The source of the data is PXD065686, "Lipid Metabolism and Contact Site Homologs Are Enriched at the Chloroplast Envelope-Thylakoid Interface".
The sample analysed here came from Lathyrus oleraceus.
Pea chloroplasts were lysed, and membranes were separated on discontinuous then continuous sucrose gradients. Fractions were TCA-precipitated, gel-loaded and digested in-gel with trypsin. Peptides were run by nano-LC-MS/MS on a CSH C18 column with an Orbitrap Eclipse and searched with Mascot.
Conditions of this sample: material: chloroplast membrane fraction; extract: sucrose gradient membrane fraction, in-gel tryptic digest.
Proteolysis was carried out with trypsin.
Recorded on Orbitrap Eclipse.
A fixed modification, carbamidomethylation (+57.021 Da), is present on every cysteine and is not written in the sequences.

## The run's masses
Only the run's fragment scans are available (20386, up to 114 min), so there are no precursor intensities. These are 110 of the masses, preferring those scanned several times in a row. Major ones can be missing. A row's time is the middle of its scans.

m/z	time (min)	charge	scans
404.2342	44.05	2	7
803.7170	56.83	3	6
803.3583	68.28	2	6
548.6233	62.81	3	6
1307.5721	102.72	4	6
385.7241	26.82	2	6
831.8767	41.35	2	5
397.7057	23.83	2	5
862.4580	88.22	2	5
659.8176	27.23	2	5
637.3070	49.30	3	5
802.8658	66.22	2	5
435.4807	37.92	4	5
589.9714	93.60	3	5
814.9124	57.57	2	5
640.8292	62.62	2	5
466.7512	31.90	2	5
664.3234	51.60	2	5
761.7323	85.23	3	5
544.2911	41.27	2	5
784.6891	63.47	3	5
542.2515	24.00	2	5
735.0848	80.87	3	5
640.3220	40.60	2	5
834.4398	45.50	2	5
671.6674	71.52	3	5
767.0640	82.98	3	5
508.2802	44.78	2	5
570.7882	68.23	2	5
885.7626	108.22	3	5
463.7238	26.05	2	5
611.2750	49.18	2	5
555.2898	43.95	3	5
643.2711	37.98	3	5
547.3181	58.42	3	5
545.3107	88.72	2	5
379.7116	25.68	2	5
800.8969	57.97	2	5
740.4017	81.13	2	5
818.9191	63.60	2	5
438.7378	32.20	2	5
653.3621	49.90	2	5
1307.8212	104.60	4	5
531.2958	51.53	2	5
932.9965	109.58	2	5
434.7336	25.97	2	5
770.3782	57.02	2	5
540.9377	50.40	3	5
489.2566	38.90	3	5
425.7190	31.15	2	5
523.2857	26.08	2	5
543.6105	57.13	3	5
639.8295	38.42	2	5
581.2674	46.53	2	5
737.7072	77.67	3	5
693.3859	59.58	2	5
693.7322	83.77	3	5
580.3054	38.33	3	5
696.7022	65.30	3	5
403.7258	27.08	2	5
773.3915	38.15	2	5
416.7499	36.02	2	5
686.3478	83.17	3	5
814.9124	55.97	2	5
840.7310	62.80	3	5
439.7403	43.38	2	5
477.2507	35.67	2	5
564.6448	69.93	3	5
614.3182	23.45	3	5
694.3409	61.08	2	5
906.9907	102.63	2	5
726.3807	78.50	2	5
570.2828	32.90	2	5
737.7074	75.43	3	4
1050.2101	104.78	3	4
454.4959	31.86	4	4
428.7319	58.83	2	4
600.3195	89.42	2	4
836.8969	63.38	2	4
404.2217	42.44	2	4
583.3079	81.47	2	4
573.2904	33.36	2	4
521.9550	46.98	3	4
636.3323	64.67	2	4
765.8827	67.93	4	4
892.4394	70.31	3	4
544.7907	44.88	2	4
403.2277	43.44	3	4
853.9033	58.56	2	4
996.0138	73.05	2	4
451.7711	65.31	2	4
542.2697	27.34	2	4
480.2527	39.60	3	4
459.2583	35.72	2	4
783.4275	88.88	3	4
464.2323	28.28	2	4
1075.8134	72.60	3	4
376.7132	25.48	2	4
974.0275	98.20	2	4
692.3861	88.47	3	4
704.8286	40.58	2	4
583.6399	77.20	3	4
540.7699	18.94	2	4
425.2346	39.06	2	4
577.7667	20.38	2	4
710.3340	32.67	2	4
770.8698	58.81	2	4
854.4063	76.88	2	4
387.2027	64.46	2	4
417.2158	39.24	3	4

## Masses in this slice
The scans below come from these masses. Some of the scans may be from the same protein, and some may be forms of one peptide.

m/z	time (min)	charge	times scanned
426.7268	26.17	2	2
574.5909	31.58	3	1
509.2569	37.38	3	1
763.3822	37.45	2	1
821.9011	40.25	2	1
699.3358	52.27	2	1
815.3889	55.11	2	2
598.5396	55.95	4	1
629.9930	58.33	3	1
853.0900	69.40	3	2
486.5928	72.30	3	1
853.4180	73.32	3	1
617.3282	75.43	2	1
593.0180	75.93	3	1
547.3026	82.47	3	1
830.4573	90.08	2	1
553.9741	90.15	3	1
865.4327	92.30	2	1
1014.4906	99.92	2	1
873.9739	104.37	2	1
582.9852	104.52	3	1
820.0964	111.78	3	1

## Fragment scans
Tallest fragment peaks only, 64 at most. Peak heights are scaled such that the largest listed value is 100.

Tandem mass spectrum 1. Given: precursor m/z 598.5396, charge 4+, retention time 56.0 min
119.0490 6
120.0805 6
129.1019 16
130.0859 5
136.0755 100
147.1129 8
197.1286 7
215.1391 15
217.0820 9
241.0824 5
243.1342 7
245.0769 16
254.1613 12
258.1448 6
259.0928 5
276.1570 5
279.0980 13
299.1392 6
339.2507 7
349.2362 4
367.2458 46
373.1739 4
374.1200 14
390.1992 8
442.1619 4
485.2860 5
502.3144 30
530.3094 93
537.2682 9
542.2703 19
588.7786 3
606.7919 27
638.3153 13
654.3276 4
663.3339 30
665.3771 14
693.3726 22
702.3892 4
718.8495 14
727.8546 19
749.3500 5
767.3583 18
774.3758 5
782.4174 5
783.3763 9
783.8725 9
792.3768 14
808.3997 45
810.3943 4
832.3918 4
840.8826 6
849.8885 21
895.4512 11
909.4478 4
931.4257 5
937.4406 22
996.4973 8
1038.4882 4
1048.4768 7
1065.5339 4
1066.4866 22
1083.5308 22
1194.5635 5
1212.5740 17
Peak assignments: 136.08: immonium Y; 530.31: b4; 367.25: b3; 808.40: b6; 502.31: a4; 663.33: y11^2+; 606.79: y10^2+; 693.37: b5; 937.44: b7; 1083.53: y9; 1066.49: b8; 849.89: y14^2+; 542.27: y9^2+; 727.85: y12^2+; 767.36: y6; 1212.57: y10; 129.10: y1-H2O; 245.08: internal-DE; 215.14: internal-EI-CO; 792.38: y13^2+; 374.12: internal-DEE; 665.38: a5; 718.85: y12-H2O^2+; 638.32: y5; 279.10: internal-YD; 254.16: b2; 895.45: y7; 217.08: internal-ES; 783.87: y13-H2O^2+ M+1; 783.38: y13-H2O^2+; 537.27: y4; 996.50: y8; 390.20: y3; 147.11: y1; 243.13: internal-EI; 1048.48: b8-H2O; 339.25: a3; 120.08: immonium F; 258.14: y2-H2O; 840.88: y14-H2O^2+; 931.43: y15^2+; 259.09: internal-EE; 749.35: y6-H2O; 130.09: y1-NH3; 276.16: y2; 241.08: internal-EE-H2O; 1194.56: y10-H2O; 442.16: internal-YYD; 349.24: b3-H2O; 909.45: a7; 1038.49: a8; 373.17: y3-NH3; 654.33: y11-H2O^2+
Top hit: RPIYYDEEIESTKETFNEK (prob. 0.99)

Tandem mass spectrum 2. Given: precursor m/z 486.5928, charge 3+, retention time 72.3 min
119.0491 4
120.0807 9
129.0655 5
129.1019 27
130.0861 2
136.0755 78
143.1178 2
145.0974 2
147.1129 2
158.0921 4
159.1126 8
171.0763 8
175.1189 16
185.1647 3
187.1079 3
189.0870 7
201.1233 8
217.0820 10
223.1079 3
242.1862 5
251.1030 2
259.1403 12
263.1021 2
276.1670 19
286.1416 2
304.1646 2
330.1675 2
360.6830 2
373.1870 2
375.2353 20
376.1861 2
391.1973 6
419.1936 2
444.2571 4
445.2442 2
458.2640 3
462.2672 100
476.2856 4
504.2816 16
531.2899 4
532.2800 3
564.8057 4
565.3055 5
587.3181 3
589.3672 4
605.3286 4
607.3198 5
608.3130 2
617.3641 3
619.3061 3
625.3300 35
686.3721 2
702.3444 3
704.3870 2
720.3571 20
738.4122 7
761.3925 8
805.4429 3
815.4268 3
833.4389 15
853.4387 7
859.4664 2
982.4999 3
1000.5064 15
Peak assignments: 462.27: y4; 136.08: immonium Y; 625.33: y5; 375.24: y3; 720.36: b6; 276.17: y2; 504.28: internal-DIKF; 175.12: y1; 833.44: b7; 1000.51: y8; 259.14: y2-NH3; 217.08: b2; 120.08: immonium F; 159.11: internal-SV-CO; 201.12: internal-VT; 853.44: y7; 189.09: a2; 738.41: y6; 391.20: internal-KFD; 565.31: y9^2+ M+1; 242.19: internal-IK; 607.32: y5-H2O; 444.26: y4-H2O; 564.81: y9^2+; 158.09: y1-NH3; 605.33: b5; 815.43: b7-H2O; 587.32: b5-H2O; 805.44: a7; 702.34: b6-H2O; 223.11: internal-YS-CO; 187.11: internal-SV; 982.50: y8-H2O; 458.26: b4; 445.24: y4-NH3; 376.19: internal-FDL; 330.17: b3; 263.10: internal-FD; 304.16: y5-H2O^2+; 360.68: b6^2+; 251.10: internal-YS
Top hit: TDIKFDLYSVTR (prob. 0.99)

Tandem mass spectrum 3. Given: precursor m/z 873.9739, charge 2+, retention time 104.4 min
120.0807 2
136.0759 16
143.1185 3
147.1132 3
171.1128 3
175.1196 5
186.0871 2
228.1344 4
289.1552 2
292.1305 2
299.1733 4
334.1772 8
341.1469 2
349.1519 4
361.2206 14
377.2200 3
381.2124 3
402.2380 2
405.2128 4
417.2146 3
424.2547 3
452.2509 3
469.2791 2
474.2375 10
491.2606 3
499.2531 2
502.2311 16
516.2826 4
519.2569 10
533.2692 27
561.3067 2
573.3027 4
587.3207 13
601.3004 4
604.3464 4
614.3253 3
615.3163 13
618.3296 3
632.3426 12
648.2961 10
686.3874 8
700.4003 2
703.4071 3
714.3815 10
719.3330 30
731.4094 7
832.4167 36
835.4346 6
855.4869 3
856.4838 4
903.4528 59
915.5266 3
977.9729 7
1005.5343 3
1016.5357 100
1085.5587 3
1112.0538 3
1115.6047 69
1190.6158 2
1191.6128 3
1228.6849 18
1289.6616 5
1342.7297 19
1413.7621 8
Peak assignments: 1016.54: y10; 1115.60: y11; 903.45: y9; 832.42: y8; 719.33: y7; 533.27: y5; 1342.73: y13; 1228.68: y12; 136.08: immonium Y; 502.23: b5-NH3; 361.22: y3; 615.32: b6-NH3; 632.34: b6; 648.30: y6; 519.26: b5; 714.38: b7-NH3; 1413.76: y14; 334.18: b3; 731.41: b7; 175.12: y1; 299.17: internal-ANL; 604.35: a6; 228.13: internal-NL; 349.15: internal-YAN; 405.21: b4; 491.26: a5; 915.53: b9; 377.22: a4; 171.11: b2; 143.12: a2; 614.33: b6-H2O; 292.13: internal-GYA; 186.09: internal-AN
Top hit: LGYANLVLAIADGDSVR (prob. 0.99)

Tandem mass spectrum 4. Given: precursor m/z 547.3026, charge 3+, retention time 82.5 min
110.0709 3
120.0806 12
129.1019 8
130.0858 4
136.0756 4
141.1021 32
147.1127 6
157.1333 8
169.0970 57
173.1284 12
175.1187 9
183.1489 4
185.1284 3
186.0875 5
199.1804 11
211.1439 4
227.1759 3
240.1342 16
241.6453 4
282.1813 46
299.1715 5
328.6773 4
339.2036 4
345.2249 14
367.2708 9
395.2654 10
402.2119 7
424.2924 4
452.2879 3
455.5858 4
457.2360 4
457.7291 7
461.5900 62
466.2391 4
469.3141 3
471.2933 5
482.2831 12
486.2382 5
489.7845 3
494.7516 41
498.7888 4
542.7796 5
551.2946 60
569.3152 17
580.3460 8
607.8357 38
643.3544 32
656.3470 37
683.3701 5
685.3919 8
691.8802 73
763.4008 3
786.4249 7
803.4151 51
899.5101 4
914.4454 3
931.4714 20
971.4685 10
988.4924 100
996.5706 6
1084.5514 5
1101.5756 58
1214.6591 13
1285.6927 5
Peak assignments: 988.49: y9; 691.88: y13^2+; 461.59: y13^3+; 551.29: y10^2+; 1101.58: y10; 169.10: internal-PA; 803.42: y7; 282.18: internal-IPA; 494.75: y9^2+; 607.84: y11^2+; 656.35: y6; 141.10: internal-PA-CO; 643.35: y12^2+; 931.47: y8; 569.32: y5; 240.13: b3-H2O; 345.22: y3; 1214.66: y11; 120.08: immonium F; 482.28: y4; 199.18: internal-IL-CO; 395.27: internal-IPAI; 971.47: y9-NH3; 175.12: y1; 157.13: internal-AI-CO; 580.35: internal-PAILGQ; 402.21: y7^2+; 457.73: y8-NH3^2+; 186.09: internal-GQ; 1285.69: y12; 542.78: y10-NH3^2+; 299.17: internal-LGQ; 683.37: y13-NH3^2+; 1084.55: y10-NH3; 486.24: y9-NH3^2+; 241.65: y4^2+; 457.24: y8-H2O^2+; 328.68: y6^2+; 466.24: y8^2+; 211.14: internal-IP; 183.15: internal-IP-CO; 452.29: internal-PAILG; 914.45: y8-NH3; 227.18: internal-IL; 110.07: immonium H; 185.13: internal-AI
Top hit: GSIPAILGQFSSHGLR (prob. 0.99)

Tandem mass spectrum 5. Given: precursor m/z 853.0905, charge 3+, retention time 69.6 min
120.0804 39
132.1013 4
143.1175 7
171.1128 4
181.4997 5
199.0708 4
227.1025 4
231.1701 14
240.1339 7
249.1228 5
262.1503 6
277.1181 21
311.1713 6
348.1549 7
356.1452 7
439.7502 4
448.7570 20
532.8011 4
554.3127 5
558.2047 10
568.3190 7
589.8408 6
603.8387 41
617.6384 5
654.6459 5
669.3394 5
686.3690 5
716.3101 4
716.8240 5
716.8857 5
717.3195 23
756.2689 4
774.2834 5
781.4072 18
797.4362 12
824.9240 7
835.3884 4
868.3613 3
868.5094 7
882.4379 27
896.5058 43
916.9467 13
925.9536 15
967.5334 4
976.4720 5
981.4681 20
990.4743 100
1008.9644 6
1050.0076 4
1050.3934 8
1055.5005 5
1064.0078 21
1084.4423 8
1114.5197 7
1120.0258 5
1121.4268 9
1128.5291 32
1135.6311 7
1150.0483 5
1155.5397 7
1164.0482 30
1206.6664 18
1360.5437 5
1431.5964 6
Peak assignments: 990.47: b19^2+; 896.51: b8; 603.84: b12^2+; 120.08: immonium F; 1128.53: b21^2+; 1164.05: b22^2+; 882.44: b17^2+; 1064.01: b20^2+; 277.12: internal-EF; 448.76: b8^2+; 981.47: b19-H2O^2+; 781.41: b15^2+; 1206.67: b12; 925.95: b18^2+; 231.17: y2; 916.95: b18-H2O^2+; 797.44: b7; 558.20: internal-PEESD; 868.51: a8; 143.12: internal-AV-CO; 1155.54: b22-NH3^2+; 568.32: b11^2+; 824.92: b16^2+; 240.13: internal-PAA; 356.15: internal-PEE; 1135.63: b11; 348.15: internal-FEA; 311.17: internal-PAAA; 669.34: b6; 716.89: b14^2+; 1120.03: b21-NH3^2+; 1055.50: b20-NH3^2+; 249.12: internal-EF-CO; 439.75: b8-H2O^2+; 532.80: b10^2+; 227.10: internal-PE; 171.11: internal-AV; 1050.01: y20-H2O^2+; 132.10: y1
Top hit: LRGNNNKVPAAAPEESDSEFEAVI (prob. 0.99)

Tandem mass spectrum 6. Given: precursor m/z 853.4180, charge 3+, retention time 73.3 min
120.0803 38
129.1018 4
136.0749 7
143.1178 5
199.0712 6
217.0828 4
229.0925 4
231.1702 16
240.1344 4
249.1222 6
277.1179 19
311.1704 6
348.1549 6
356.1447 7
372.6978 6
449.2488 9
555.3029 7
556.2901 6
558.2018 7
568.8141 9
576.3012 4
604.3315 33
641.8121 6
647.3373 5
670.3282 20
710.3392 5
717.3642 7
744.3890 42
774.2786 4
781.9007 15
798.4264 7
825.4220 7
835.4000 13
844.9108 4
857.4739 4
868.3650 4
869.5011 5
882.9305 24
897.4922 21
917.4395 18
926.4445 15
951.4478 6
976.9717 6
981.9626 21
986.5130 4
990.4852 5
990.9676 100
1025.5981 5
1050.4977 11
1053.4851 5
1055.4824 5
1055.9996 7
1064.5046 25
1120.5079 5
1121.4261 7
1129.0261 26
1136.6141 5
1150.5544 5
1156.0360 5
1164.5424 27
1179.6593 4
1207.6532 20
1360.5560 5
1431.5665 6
Compared with scan 5, this peptide measures about 0.98 Da heavier. The peaks in common include that scan's y2. Moved by the same mass, divided by the ion's charge: scan 5's b6 to 670.33, b7 to 798.43, b8 to 897.49, b8^2+ to 449.25, b11 to 1136.61.
Peak assignments: 990.97: b19^2+; 120.08: immonium F; 604.33: b12^2+; 1164.54: b22^2+; 1129.03: b21^2+; 1064.50: b20^2+; 882.93: b17^2+; 897.49: b8; 981.96: b19-H2O^2+; 670.33: b6; 1207.65: b12; 277.12: internal-EF; 917.44: b18-H2O^2+; 231.17: y2; 781.90: b15^2+; 926.44: b18^2+; 1050.50: y20-H2O^2+; 449.25: b8^2+; 568.81: b11^2+; 558.20: internal-PEESD; 825.42: b16^2+; 555.30: b5; 356.14: internal-PEE; 798.43: b7; 1056.00: b20-NH3^2+; 348.15: internal-FEA; 311.17: internal-PAAA; 249.12: internal-EF-CO; 199.07: internal-ES-H2O; 1136.61: b11; 869.50: a8; 1120.51: b21-NH3^2+; 1156.04: b22-NH3^2+; 217.08: internal-ES; 1179.66: a12; 229.09: internal-NN; 240.13: internal-PAA
Top hit: LRGNNN[Deamidated]KVPAAAPEESDSEFEAVI (prob. 0.50) or LRGNN[Deamidated]NKVPAAAPEESDSEFEAVI (prob. 0.25) or LRGN[Deamidated]NNKVPAAAPEESDSEFEAVI (prob. 0.20)
Positional isomers that this scan does not fully resolve.

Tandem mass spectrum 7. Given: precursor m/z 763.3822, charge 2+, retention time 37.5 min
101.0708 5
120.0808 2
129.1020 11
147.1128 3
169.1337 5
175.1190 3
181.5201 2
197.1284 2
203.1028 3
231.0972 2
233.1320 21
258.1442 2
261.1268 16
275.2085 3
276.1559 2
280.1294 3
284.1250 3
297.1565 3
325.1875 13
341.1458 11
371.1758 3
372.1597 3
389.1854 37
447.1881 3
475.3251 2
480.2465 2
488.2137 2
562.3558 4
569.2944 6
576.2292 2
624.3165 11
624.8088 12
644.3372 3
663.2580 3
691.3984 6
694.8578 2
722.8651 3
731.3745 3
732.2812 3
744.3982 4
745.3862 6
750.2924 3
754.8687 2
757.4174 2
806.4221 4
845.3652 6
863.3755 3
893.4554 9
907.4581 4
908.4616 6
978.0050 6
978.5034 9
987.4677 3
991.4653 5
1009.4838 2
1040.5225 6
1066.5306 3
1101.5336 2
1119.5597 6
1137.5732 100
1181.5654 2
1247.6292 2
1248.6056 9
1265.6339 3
Peak assignments: 1137.57: y10; 389.19: b3; 233.13: a2; 261.13: b2; 325.19: b3-CH4SO; 624.81: y11-NH3^2+; 624.32: y11-H2O^2+; 129.10: y1-H2O; 893.46: y8; 1248.61: y11-NH3; 691.40: y6; 1119.56: y10-H2O; 569.29: y10^2+; 1040.52: y9; 101.07: immonium Q; 562.36: y5; 806.42: y7; 1265.63: y11; 147.11: y1; 447.19: internal-PFSD; 372.16: b3-NH3; 371.18: b3-H2O; 275.21: y2; 663.26: internal-PFSDES; 120.08: immonium F; 576.23: internal-PFSDE; 197.13: b2-CH4SO; 475.33: y4; 1247.63: y11-H2O; 754.87: p-NH3^2+
Top hit: M[Oxidation]LQPFSDESSIKK (prob. 0.99)

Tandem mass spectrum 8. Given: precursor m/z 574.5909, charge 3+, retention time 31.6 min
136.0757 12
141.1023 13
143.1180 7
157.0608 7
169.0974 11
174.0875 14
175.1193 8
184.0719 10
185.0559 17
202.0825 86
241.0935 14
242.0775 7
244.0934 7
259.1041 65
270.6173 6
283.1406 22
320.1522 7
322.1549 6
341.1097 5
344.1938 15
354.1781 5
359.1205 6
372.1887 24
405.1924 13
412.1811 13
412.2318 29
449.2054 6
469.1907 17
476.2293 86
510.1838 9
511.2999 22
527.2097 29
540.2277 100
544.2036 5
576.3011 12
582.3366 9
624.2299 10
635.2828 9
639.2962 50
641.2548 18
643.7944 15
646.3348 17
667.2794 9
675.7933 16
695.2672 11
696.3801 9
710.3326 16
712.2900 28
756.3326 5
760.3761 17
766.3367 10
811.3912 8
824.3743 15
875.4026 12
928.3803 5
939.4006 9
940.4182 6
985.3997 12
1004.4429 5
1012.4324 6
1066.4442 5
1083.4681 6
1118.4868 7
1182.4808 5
Peak assignments: 540.23: y4; 476.23: y4-CH4SO; 202.08: b2; 259.10: b3; 639.30: y5; 527.21: internal-PANED; 372.19: b4; 283.14: internal-PAN; 641.25: internal-PANEDN; 185.06: b2-NH3; 646.33: y6-CH4SO; 469.19: y3; 760.38: y7-CH4SO; 710.33: y6; 675.79: y12^2+; 344.19: a4; 824.37: y7; 643.79: y12-CH4SO^2+; 241.09: b3-H2O; 174.09: a2; 405.19: y3-CH4SO; 412.18: internal-PANE; 141.10: internal-PA-CO; 875.40: y8-CH4SO; 169.10: internal-PA; 766.34: b8-NH3; 184.07: b2-H2O; 667.28: y12-NH3^2+; 939.40: y8; 175.12: y1; 242.08: b3-NH3; 1118.49: y10-CH4SO; 244.09: internal-NE; 320.15: y5^2+; 1083.47: b11; 270.62: y4^2+; 1012.43: b10; 322.15: y2; 359.12: internal-NED; 1066.44: b11-NH3; 1004.44: y9-CH4SO; 1182.48: y10; 341.11: internal-NED-H2O; 354.18: b4-H2O
Top hit: NSGLPANEDNAVAM[Oxidation]M[Oxidation]R (prob. 0.99)

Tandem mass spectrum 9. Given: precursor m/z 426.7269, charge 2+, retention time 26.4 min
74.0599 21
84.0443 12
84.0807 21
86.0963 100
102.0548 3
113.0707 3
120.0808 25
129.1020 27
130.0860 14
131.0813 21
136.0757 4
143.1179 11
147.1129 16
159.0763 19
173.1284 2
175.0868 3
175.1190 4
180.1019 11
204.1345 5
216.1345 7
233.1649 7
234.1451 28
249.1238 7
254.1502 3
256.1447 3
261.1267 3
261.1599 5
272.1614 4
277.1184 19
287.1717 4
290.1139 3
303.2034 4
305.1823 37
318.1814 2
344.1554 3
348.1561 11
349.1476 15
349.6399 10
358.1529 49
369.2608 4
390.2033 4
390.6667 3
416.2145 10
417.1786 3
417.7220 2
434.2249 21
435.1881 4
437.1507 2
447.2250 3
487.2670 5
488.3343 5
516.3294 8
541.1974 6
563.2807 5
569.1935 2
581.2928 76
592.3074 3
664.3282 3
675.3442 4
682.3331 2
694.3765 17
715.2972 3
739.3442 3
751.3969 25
Peak assignments: 86.10: immonium L/I; 581.29: y5; 305.18: y3; 234.15: y2; 129.10: y1-H2O; 120.08: immonium F; 751.40: y7; 434.22: y4; 84.08: immonium K-NH3; 74.06: a1; 131.08: a2; 277.12: internal-FE; 159.08: b2; 694.38: y6; 147.11: y1; 130.09: y1-NH3; 84.04: immonium E-H2O; 348.16: internal-FEA; 416.21: y4-H2O; 233.16: internal-IF-CO; 216.13: y2-H2O; 249.12: internal-FE-CO; 563.28: y5-H2O; 261.16: internal-IF; 435.19: internal-FEAS; 272.16: b3; 390.20: internal-IFE; 287.17: y3-H2O; 102.05: immonium E; 447.23: internal-GIFE; 254.15: b3-H2O; 417.72: p-H2O^2+; 318.18: internal-GIF
Top hit: TGIFEASK (prob. 0.99)

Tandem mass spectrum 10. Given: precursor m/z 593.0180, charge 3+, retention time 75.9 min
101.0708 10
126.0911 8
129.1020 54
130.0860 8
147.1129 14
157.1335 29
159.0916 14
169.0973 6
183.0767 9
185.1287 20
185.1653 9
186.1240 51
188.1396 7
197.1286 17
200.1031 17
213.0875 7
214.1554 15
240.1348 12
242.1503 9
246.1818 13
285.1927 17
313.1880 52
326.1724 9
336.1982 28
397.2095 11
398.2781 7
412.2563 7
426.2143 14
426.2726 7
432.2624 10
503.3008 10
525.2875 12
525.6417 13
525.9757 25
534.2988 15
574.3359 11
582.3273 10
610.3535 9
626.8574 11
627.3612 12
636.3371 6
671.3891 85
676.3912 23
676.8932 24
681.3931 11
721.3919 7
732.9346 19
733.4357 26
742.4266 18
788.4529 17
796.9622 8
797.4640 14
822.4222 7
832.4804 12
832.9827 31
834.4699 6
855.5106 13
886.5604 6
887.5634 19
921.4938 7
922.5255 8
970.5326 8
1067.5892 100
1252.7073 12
Peak assignments: 1067.59: y10; 671.39: y6; 129.10: y1-H2O; 313.19: b3; 186.12: internal-GK; 157.13: a2; 336.20: y6^2+; 733.44: y14^2+ M+1; 676.89: y13^2+ M+1; 676.39: y13^2+; 185.13: b2; 732.93: y14^2+; 742.43: y7; 285.19: a3; 200.10: internal-AQ; 788.45: y15-NH3^2+; 534.30: y10^2+; 214.16: internal-QI-CO; 426.21: internal-PAAW; 159.09: immonium W; 147.11: y1; 797.46: y15^2+ M+1; 855.51: y8; 246.18: y2; 832.48: y16^2+; 627.36: y12^2+ M+1; 1252.71: y12; 240.13: internal-APA; 397.21: internal-PDLA; 626.86: y12^2+; 574.34: y5; 503.30: y4; 101.07: immonium Q; 432.26: y3; 326.17: internal-PDL; 242.15: internal-QI; 970.53: y9; 130.09: y1-NH3; 796.96: y15^2+; 426.27: b4; 412.26: internal-AQIV; 213.09: internal-PD; 398.28: a4; 169.10: internal-AP
Top hit: IAQIVGKPDLAPAAWVK (prob. 0.99)

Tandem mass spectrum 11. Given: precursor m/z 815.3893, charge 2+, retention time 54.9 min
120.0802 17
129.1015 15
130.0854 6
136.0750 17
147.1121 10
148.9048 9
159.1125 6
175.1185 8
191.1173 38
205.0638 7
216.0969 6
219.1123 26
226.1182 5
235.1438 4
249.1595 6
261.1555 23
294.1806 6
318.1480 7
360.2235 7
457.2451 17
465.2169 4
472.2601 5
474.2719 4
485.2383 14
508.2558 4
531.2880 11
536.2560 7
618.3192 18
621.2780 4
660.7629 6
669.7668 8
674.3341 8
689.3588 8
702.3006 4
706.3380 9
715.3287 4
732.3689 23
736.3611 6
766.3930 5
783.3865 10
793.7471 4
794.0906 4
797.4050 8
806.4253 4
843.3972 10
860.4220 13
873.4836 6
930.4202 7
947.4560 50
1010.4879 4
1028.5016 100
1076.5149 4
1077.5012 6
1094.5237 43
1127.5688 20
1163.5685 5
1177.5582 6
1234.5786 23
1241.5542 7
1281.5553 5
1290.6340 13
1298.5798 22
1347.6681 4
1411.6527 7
Peak assignments: 947.46: y9; 1094.52: y10; 191.12: a2; 219.11: b2; 1234.58: y12-CH4SO; 261.16: y2; 732.37: y7; 1298.58: y12; 618.32: y6; 457.25: y4-NH3; 120.08: immonium F; 129.10: y1-H2O; 860.42: y8; 531.29: y5; 843.40: y8-NH3; 783.39: p-CH4SO^2+; 147.11: y1; 706.34: y13^2+; 674.33: y13-CH4SO^2+; 1411.65: y13; 1241.55: y11; 318.15: internal-LGM[Oxidation]; 360.22: y3; 930.42: y9-NH3; 536.26: b5; 205.06: internal-GM[Oxidation]; 216.10: internal-SQ; 1177.56: y11-CH4SO; 1077.50: y10-NH3; 130.09: y1-NH3; 1281.56: y12-NH3; 474.27: y4; 715.33: y7-NH3; 465.22: internal-FLGM[Oxidation]; 1076.51: y10-H2O; 508.26: a5; 621.28: y11^2+; 1347.67: y13-CH4SO
Top hit: AFLGM[Oxidation]FSQNSGNVNK (prob. 0.99)

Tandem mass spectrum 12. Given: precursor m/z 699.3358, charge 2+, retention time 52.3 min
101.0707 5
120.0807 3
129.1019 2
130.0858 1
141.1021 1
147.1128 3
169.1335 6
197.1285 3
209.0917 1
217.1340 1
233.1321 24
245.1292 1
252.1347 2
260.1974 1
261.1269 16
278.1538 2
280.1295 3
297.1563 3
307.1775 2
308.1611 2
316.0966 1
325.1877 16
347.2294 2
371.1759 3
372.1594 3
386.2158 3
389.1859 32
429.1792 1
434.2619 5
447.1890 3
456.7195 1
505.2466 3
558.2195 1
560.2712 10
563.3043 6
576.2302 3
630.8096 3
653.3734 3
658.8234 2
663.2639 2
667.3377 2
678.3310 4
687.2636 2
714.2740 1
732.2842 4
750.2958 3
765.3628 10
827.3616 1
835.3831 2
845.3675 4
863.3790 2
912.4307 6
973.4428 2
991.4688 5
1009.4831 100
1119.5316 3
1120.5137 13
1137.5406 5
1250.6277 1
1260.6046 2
Against scan 7, this peptide measures about 128.09 Da lighter. Recurring here: scan 7's b2, b3 and y1. Shifted by that mass: scan 7's y4 to 347.23 (y3 here), y5 to 434.26 (y4 here), y6 to 563.30 (y5 here), y7 to 678.33 (y6 here), y8 to 765.36 (y7 here).
Peak assignments: 1009.48: y9; 389.19: b3; 233.13: a2; 325.19: b3-CH4SO; 261.13: b2; 1120.51: y10-NH3; 560.27: y10-H2O^2+; 765.36: y7; 563.30: y5; 912.43: y8; 101.07: immonium Q; 1137.54: y10; 434.26: y4; 991.47: y9-H2O; 678.33: y6; 120.08: immonium F; 447.19: internal-PFSD; 1119.53: y10-H2O; 505.25: y9^2+; 372.16: b3-NH3; 371.18: b3-H2O; 576.23: internal-PFSDE; 197.13: b2-CH4SO; 147.11: y1; 663.26: internal-PFSDES; 129.10: y1-H2O; 347.23: y3; 667.34: p-CH4SO^2+; 1250.63: y11; 260.20: y2; 217.13: internal-PF-CO; 130.09: y1-NH3; 245.13: internal-PF; 456.72: y8^2+
Top hit: M[Oxidation]LQPFSDESSIK (prob. 0.99)

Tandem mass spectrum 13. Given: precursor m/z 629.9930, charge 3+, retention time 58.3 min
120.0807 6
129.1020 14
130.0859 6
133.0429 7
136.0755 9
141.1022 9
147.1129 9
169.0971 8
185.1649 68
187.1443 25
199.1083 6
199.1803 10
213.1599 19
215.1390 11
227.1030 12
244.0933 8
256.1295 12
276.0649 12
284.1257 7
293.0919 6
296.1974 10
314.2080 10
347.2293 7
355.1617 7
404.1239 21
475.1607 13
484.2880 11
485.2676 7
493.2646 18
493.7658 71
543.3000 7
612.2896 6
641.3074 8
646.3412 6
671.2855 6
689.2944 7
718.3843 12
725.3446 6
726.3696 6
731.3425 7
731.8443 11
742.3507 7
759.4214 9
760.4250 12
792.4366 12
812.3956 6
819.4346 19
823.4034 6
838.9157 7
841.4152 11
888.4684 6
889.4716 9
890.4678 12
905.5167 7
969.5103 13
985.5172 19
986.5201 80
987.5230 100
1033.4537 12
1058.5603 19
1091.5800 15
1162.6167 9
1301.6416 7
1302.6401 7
Peak assignments: 987.52: y9; 185.16: a2; 404.12: internal-CDQ; 1058.56: y10; 213.16: b2; 819.43: y7; 129.10: y1-H2O; 969.51: y9-H2O; 475.16: internal-CDQA; 718.38: y6; 890.47: y8; 731.84: y13^2+ M+1; 484.29: y4; 314.21: b3; 296.20: b3-H2O; 147.11: y1; 641.31: internal-PATSFH; 347.23: y3; 133.04: immonium C(cam); 731.34: y13^2+; 1302.64: y12 M+1; 1301.64: y12; 812.40: b7-H2O; 120.08: immonium F; 130.09: y1-NH3
Top hit: LVTLCDQAPATSFHTVK (prob. 0.99)

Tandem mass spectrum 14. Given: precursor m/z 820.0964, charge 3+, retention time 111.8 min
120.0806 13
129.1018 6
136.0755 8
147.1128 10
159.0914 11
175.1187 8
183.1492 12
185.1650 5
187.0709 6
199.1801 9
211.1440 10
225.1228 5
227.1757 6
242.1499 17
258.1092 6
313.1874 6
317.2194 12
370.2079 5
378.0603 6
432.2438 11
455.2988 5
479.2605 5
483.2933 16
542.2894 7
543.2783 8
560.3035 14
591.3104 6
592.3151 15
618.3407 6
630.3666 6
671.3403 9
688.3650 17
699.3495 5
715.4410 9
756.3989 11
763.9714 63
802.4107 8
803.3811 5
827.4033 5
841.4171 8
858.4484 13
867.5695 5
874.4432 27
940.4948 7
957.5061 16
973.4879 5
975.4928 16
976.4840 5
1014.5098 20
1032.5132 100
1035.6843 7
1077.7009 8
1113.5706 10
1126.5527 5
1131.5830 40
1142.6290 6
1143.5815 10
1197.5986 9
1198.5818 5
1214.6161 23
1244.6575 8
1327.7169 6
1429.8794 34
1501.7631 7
Peak assignments: 1032.51: y9; 1131.58: y10; 874.44: y7; 1214.62: b12; 1014.51: y9-H2O; 242.15: b2; 688.37: y6; 975.49: y8; 483.29: b5; 957.51: b9; 560.30: y5; 120.08: immonium F; 858.45: b8; 317.22: y3; 159.09: immonium W; 432.24: y4; 147.11: y1; 1113.57: y10-H2O; 1143.58: b11; 671.34: y6-NH3; 1197.60: b12-NH3; 1244.66: y11; 543.28: y5-NH3; 841.42: b8-NH3; 1501.76: y14; 542.29: y5-H2O; 940.49: b9-NH3; 187.07: internal-GE; 630.37: b6; 313.19: b3; 1327.72: b13; 129.10: y1-H2O; 258.11: internal-GEA; 225.12: b2-NH3; 1126.55: b11-NH3; 455.30: a5; 370.21: b4
Top hit: LQAGIFNNVGEALVGTWQQDGLK (prob. 0.99)

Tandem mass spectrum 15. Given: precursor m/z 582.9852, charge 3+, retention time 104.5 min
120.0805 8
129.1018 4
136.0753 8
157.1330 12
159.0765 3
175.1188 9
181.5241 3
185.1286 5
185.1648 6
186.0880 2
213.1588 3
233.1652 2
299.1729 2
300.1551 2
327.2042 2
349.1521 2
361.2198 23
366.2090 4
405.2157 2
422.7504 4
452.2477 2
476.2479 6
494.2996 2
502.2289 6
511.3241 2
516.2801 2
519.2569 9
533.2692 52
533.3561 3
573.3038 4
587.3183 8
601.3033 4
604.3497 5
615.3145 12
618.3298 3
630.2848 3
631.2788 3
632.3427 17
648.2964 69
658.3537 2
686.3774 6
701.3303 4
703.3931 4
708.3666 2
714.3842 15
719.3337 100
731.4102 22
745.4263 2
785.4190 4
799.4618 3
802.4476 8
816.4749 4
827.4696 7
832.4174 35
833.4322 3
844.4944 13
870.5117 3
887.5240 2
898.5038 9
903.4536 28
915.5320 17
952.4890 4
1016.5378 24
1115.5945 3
Same neutral mass as scan 3, at another charge and at about the same time. Recurring here: scan 3's y1, y3, y5, y6, y7, y8, y9 and y10.
Peak assignments: 719.33: y7; 648.30: y6; 533.27: y5; 832.42: y8; 903.45: y9; 1016.54: y10; 361.22: y3; 731.41: b7; 632.34: b6; 915.53: b9; 714.38: b7-NH3; 844.49: b8; 615.31: b6-NH3; 157.13: internal-LA-CO; 519.26: b5; 175.12: y1; 898.50: b9-NH3; 136.08: immonium Y; 827.47: b8-NH3; 476.25: y4; 502.23: b5-NH3; 185.16: internal-LV-CO; 604.35: a6; 185.13: internal-LA; 630.28: y6-H2O; 213.16: internal-LV; 299.17: internal-ANL; 327.20: internal-NLV; 405.22: b4; 186.09: internal-AN; 349.15: internal-YAN; 300.16: internal-IAD
Top hit: LGYANLVLAIADGDSVR (prob. 0.99)

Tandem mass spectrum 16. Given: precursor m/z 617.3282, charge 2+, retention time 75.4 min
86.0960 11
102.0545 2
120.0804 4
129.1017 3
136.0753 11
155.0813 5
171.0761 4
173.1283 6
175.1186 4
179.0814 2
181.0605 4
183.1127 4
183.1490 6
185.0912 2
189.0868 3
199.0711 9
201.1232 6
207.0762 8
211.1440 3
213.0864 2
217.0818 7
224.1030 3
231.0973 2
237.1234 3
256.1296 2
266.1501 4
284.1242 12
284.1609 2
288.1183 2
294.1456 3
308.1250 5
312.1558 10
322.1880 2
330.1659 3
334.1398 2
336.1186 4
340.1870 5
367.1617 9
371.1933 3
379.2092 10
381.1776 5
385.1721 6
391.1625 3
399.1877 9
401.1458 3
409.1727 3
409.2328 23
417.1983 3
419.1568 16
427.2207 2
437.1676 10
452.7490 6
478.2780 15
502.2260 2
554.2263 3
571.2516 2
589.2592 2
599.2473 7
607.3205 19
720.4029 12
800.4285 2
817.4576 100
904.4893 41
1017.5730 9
Peak assignments: 817.46: y7; 904.49: y8; 409.23: y7^2+; 607.32: y5; 478.28: y4; 720.40: y6; 86.10: immonium L/I; 379.21: y3; 312.16: b3-H2O; 1017.57: y9; 199.07: b2-H2O; 399.19: b4-H2O; 217.08: b2; 173.13: internal-SL-CO; 183.15: internal-PL-CO; 452.75: y8^2+; 201.12: internal-SL; 340.19: internal-PLE; 175.12: y1; 120.08: immonium F; 183.11: internal-SL-H2O; 189.09: a2; 211.14: internal-PL; 417.20: b4; 330.17: b3; 185.09: internal-SP; 102.05: a1; 800.43: y7-NH3; 427.22: internal-SPLE; 322.19: y2
Top hit: ESLSPLEVGFR (prob. 0.99)

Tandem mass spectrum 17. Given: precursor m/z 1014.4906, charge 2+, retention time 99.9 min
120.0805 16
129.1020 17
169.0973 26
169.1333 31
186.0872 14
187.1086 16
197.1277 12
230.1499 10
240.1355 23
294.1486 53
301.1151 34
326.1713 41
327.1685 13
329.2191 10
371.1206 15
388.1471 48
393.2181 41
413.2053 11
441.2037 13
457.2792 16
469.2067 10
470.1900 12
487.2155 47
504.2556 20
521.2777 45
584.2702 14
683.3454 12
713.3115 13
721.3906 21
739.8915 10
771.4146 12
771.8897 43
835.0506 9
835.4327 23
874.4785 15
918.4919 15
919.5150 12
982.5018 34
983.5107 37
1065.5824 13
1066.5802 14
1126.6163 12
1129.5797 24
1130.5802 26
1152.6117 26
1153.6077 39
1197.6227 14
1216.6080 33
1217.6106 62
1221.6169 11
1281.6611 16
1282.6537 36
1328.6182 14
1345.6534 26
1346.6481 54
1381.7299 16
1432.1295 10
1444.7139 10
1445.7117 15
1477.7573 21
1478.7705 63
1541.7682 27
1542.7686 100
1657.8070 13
Peak assignments: 294.15: y2; 388.15: internal-SAND; 487.22: b5; 521.28: y4; 326.17: internal-PVE; 393.22: y3; 983.51: y8 M+1; 982.50: y8; 301.12: internal-AND; 1216.61: y10; 1541.77: y13; 169.10: b2-H2O; 1130.58: y9 M+1; 1152.61: y10-CH4SO; 1345.65: y11; 1129.58: y9; 240.14: b3-H2O; 835.43: y7; 721.39: y6; 504.26: y4-NH3; 129.10: y1-H2O; 120.08: immonium F; 187.11: b2; 457.28: y4-CH4SO; 1445.71: y12 M+1; 1328.62: y11-NH3; 1066.58: y9-CH4SO M+1; 584.27: b6; 1065.58: y9-CH4SO; 683.35: b7; 470.19: b5-NH3; 413.21: internal-PVES; 1444.71: y12; 329.22: y3-CH4SO; 230.15: a3; 469.21: b5-H2O
Top hit: VSANDPVESFFNSIQVM[Oxidation]K (prob. 0.99)

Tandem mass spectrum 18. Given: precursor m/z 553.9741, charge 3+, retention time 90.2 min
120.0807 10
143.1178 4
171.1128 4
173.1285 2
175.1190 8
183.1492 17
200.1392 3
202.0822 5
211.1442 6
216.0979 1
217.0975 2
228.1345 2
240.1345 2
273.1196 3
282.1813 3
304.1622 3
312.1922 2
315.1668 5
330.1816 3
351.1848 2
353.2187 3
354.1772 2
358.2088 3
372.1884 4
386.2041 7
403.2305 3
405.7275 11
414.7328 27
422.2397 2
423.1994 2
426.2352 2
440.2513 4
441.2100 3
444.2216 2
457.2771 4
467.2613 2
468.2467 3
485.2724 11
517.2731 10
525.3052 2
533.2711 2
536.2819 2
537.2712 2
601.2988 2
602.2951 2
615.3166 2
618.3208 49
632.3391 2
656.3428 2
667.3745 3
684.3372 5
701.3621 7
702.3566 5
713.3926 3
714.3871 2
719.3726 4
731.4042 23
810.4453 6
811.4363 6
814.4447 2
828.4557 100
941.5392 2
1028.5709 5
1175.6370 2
Peak assignments: 828.46: y7; 618.32: y5; 414.73: y7^2+; 731.40: y6; 183.15: internal-IP-CO; 405.73: y7-H2O^2+; 485.27: b5; 517.27: y4; 120.08: immonium F; 175.12: y1; 386.20: y3-NH3; 701.36: b7-H2O; 211.14: internal-IP; 811.44: y7-NH3; 810.45: y7-H2O; 202.08: internal-SN; 315.17: internal-SNI; 1028.57: y9; 143.12: a2; 372.19: b4; 457.28: a5; 719.37: b7; 171.11: b2; 403.23: y3; 468.25: b5-NH3; 713.39: y6-H2O; 304.16: y2; 200.14: internal-NI-CO; 273.12: internal-ASN; 354.18: b4-H2O; 814.44: b8-H2O; 312.19: internal-PLT; 1175.64: y10; 632.34: b6; 615.32: b6-NH3; 426.24: internal-PLTN; 240.13: b3-H2O; 467.26: b5-H2O; 601.30: y5-NH3; 941.54: y8; 228.13: internal-NI; 525.31: internal-PLTNV; 216.10: internal-TN
Top hit: VASNIFSIPLTNVER (prob. 0.99)

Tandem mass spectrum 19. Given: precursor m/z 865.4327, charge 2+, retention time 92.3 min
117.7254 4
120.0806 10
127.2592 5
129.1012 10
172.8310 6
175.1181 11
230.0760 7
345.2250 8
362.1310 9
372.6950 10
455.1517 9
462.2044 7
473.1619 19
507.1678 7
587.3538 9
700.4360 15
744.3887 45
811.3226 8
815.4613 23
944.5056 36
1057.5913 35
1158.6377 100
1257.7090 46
Peak assignments: 1158.64: y10; 1257.71: y11; 944.51: y8; 1057.59: y9; 815.46: y7; 473.16: b5; 700.44: y6; 175.12: y1; 455.15: b5-H2O; 587.35: y5; 345.23: y3; 230.08: internal-GDG
Top hit: DGDGQVTLEDLEIAVR (prob. 0.99)

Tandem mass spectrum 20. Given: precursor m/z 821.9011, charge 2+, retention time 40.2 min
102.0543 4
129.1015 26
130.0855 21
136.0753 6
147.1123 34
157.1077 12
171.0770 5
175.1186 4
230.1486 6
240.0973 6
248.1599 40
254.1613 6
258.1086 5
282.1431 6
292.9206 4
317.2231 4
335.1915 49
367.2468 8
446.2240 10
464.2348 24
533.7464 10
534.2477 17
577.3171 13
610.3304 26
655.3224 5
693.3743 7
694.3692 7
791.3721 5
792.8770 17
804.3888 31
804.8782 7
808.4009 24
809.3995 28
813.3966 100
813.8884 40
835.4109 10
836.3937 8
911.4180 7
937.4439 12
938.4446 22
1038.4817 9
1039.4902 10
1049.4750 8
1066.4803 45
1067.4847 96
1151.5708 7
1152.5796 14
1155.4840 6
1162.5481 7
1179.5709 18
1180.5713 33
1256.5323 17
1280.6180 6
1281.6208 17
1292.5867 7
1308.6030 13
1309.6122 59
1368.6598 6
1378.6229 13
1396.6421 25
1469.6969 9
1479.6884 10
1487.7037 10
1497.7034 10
Relative to scan 1, the neutral mass is about 748.34 Da lighter. Recurring here: that scan's b2, b3, b5, b6, b7, b8 and y1. Moved by the same mass: that scan's y8 to 248.16 (y2 here), y9 to 335.19 (y3 here), y10 to 464.23 (y4 here).
Peak assignments: 813.40: p-NH3^2+; 335.19: y3; 1066.48: b8; 248.16: y2; 147.11: y1; 129.10: y1-H2O; 808.40: b6; 464.23: y4; 130.09: y1-NH3; 1179.57: b9; 577.32: y5; 1308.60: b10; 1378.62: b11-NH3; 937.44: b7; 835.41: y7; 533.75: b8^2+; 1479.69: b12-NH3; 446.22: y4-H2O; 1469.70: y12-NH3; 367.25: b3; 1049.48: b8-NH3; 1151.57: a9; 1162.55: b9-NH3; 693.37: b5; 254.16: b2; 230.15: y2-H2O; 136.08: immonium Y; 1280.62: a10; 791.37: b6-NH3; 102.05: immonium E
Top hit: RPIYYDEEIESTK (prob. 0.99)

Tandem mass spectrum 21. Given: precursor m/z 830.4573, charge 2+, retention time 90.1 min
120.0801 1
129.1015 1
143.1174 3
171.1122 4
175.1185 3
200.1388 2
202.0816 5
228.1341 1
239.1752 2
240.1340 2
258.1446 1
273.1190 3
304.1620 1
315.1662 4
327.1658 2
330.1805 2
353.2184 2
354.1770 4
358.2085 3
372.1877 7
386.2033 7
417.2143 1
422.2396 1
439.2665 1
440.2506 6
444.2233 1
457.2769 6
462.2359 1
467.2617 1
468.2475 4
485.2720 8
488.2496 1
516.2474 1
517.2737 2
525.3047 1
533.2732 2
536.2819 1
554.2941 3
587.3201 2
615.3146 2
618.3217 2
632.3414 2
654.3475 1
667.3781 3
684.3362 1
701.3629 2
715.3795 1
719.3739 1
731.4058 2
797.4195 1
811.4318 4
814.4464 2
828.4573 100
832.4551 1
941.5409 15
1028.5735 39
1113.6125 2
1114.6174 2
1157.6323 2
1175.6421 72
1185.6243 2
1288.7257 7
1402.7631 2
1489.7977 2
Same neutral mass as scan 18, in a different charge state and at about the same time. Shared peaks include that scan's y2, y4, y5, y6, y7, y8, y9 and y10.
Peak assignments: 828.46: y7; 1175.64: y10; 1028.57: y9; 941.54: y8; 485.27: b5; 372.19: b4; 1288.73: y11; 386.20: y3-NH3; 457.28: a5; 202.08: internal-SN; 315.17: internal-SNI; 354.18: b4-H2O; 811.43: y7-NH3; 468.25: b5-NH3; 171.11: b2; 175.12: y1; 143.12: a2; 273.12: internal-ASN; 1157.63: y10-H2O; 618.32: y5; 200.14: internal-NI-CO; 701.36: b7-H2O; 632.34: b6; 615.31: b6-NH3; 1402.76: y12; 731.41: y6; 517.27: y4; 814.45: b8-H2O; 240.13: b3-H2O; 1489.80: y13; 719.37: b7; 467.26: b5-H2O; 258.14: b3; 228.13: internal-NI; 304.16: y2; 832.46: b8; 462.24: internal-SNIF; 525.30: internal-PLTNV; 654.35: internal-PLTNVE; 120.08: immonium F
Top hit: VASNIFSIPLTNVER (prob. 0.99)

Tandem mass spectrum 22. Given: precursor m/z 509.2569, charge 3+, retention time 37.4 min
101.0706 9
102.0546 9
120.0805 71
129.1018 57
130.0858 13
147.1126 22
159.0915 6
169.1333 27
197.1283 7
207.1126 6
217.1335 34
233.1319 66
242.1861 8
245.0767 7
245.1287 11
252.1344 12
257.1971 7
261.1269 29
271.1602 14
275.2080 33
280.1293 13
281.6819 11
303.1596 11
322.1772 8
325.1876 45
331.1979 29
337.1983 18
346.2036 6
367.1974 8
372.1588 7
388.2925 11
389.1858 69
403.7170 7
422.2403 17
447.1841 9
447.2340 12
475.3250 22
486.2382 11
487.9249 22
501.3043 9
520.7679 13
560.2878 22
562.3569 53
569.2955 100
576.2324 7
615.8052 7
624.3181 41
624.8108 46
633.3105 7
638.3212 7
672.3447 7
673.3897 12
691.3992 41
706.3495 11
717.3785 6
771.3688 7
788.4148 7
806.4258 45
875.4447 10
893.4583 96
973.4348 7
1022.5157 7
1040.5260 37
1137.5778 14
Same neutral mass as scan 7, at another charge and at about the same time. Shared peaks include that scan's y4, y5, y6, y7, y8, y9, y10 and y10^2+.
Peak assignments: 569.30: y10^2+; 893.46: y8; 120.08: immonium F; 389.19: b3; 233.13: a2; 129.10: y1-H2O; 562.36: y5; 624.81: y11-NH3^2+; 806.43: y7; 325.19: b3-CH4SO; 624.32: y11-H2O^2+; 691.40: y6; 1040.53: y9; 217.13: internal-PF-CO; 275.21: y2; 261.13: b2; 147.11: y1; 560.29: y10-H2O^2+; 487.92: p-CH4SO^3+; 475.33: y4; 337.20: y6-H2O^2+; 422.24: b4-CH4SO; 1137.58: y10; 520.77: y9^2+; 130.09: y1-NH3; 447.23: y8^2+; 673.39: y6-H2O; 245.13: internal-PF; 486.24: b4; 281.68: y5^2+; 388.29: y3; 875.44: y8-H2O; 101.07: immonium Q; 102.05: immonium E; 242.19: internal-IK; 197.13: b2-CH4SO; 257.20: y2-H2O; 372.16: b3-NH3; 403.72: y7^2+; 633.31: b5; 245.08: internal-DE; 1022.52: y9-H2O; 771.37: b7-CH4SO; 788.41: y7-H2O; 576.23: internal-PFSDE; 346.20: y6^2+
Top hit: M[Oxidation]LQPFSDESSIKK (prob. 0.99)

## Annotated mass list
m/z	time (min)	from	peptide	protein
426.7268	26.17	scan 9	TGIFEASK	EF-hand domain-containing protein (A0A9D4WFK9)
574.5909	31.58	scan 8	NSGLPANEDNAVAM[Oxidation]M[Oxidation]R	EF-hand domain-containing protein (A0A9D4WFK9)
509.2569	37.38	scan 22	M[Oxidation]LQPFSDESSIKK	Protein kinase domain-containing protein (A0A9D4XA35)
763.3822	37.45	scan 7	M[Oxidation]LQPFSDESSIKK	Protein kinase domain-containing protein (A0A9D4XA35)
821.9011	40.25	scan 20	RPIYYDEEIESTK	a variant or close relative of Uncharacterized protein (A0A9D5AKI6)
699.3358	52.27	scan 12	M[Oxidation]LQPFSDESSIK	Protein kinase domain-containing protein (A0A9D4XA35)
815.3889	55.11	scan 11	AFLGM[Oxidation]FSQNSGNVNK	EF-hand domain-containing protein (A0A9D4WFK9)
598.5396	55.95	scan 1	RPIYYDEEIESTKETFNEK	a variant or close relative of Uncharacterized protein (A0A9D5AKI6)
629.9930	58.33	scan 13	LVTLCDQAPATSFHTVK	Protein kinase domain-containing protein (A0A9D4XA35)
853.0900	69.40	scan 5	LRGNNNKVPAAAPEESDSEFEAVI	Uncharacterized protein (A0A9D5AKI6)
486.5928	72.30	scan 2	TDIKFDLYSVTR	Protein kinase domain-containing protein (A0A9D4XA35)
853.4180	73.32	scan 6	LRGNNN[Deamidated]KVPAAAPEESDSEFEAVI (site uncertain)	Uncharacterized protein (A0A9D5AKI6)
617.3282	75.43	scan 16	ESLSPLEVGFR	EF-hand domain-containing protein (A0A9D4WFK9)
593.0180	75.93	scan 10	IAQIVGKPDLAPAAWVK	Protein kinase domain-containing protein (A0A9D4XA35)
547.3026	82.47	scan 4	GSIPAILGQFSSHGLR	EF-hand domain-containing protein (A0A9D4WFK9)
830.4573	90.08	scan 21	VASNIFSIPLTNVER	EF-hand domain-containing protein (A0A9D4WFK9)
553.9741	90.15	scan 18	VASNIFSIPLTNVER	EF-hand domain-containing protein (A0A9D4WFK9)
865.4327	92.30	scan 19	DGDGQVTLEDLEIAVR	EF-hand domain-containing protein (A0A9D4WFK9)
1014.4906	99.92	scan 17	VSANDPVESFFNSIQVM[Oxidation]K	EF-hand domain-containing protein (A0A9D4WFK9)
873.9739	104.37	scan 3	LGYANLVLAIADGDSVR	Protein kinase domain-containing protein (A0A9D4XA35)
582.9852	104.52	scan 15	LGYANLVLAIADGDSVR	Protein kinase domain-containing protein (A0A9D4XA35)
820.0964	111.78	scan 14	LQAGIFNNVGEALVGTWQQDGLK	EF-hand domain-containing protein (A0A9D4WFK9)

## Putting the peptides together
- Scans 1, 5, 6 and 20: 3 peptides of Uncharacterized protein (KIW84_040770, A0A9D5AKI6) or of its close relatives.
- Scans 2, 3, 7, 10, 12, 13, 15 and 22: 6 peptides of Protein kinase domain-containing protein (KIW84_041996, A0A9D4XA35). These scans cover residues 86-102, 104-120, 193-204, 342-358 and 399-411 of its 484 residues.
- Scans 4, 8, 9, 11, 14, 16, 17, 18, 19 and 21: 9 peptides of EF-hand domain-containing protein (KIW84_065015, A0A9D4WFK9). These scans cover residues 2-30, 81-95, 301-315, 372-387, 454-469, 577-600 and 641-663 of its 799 residues.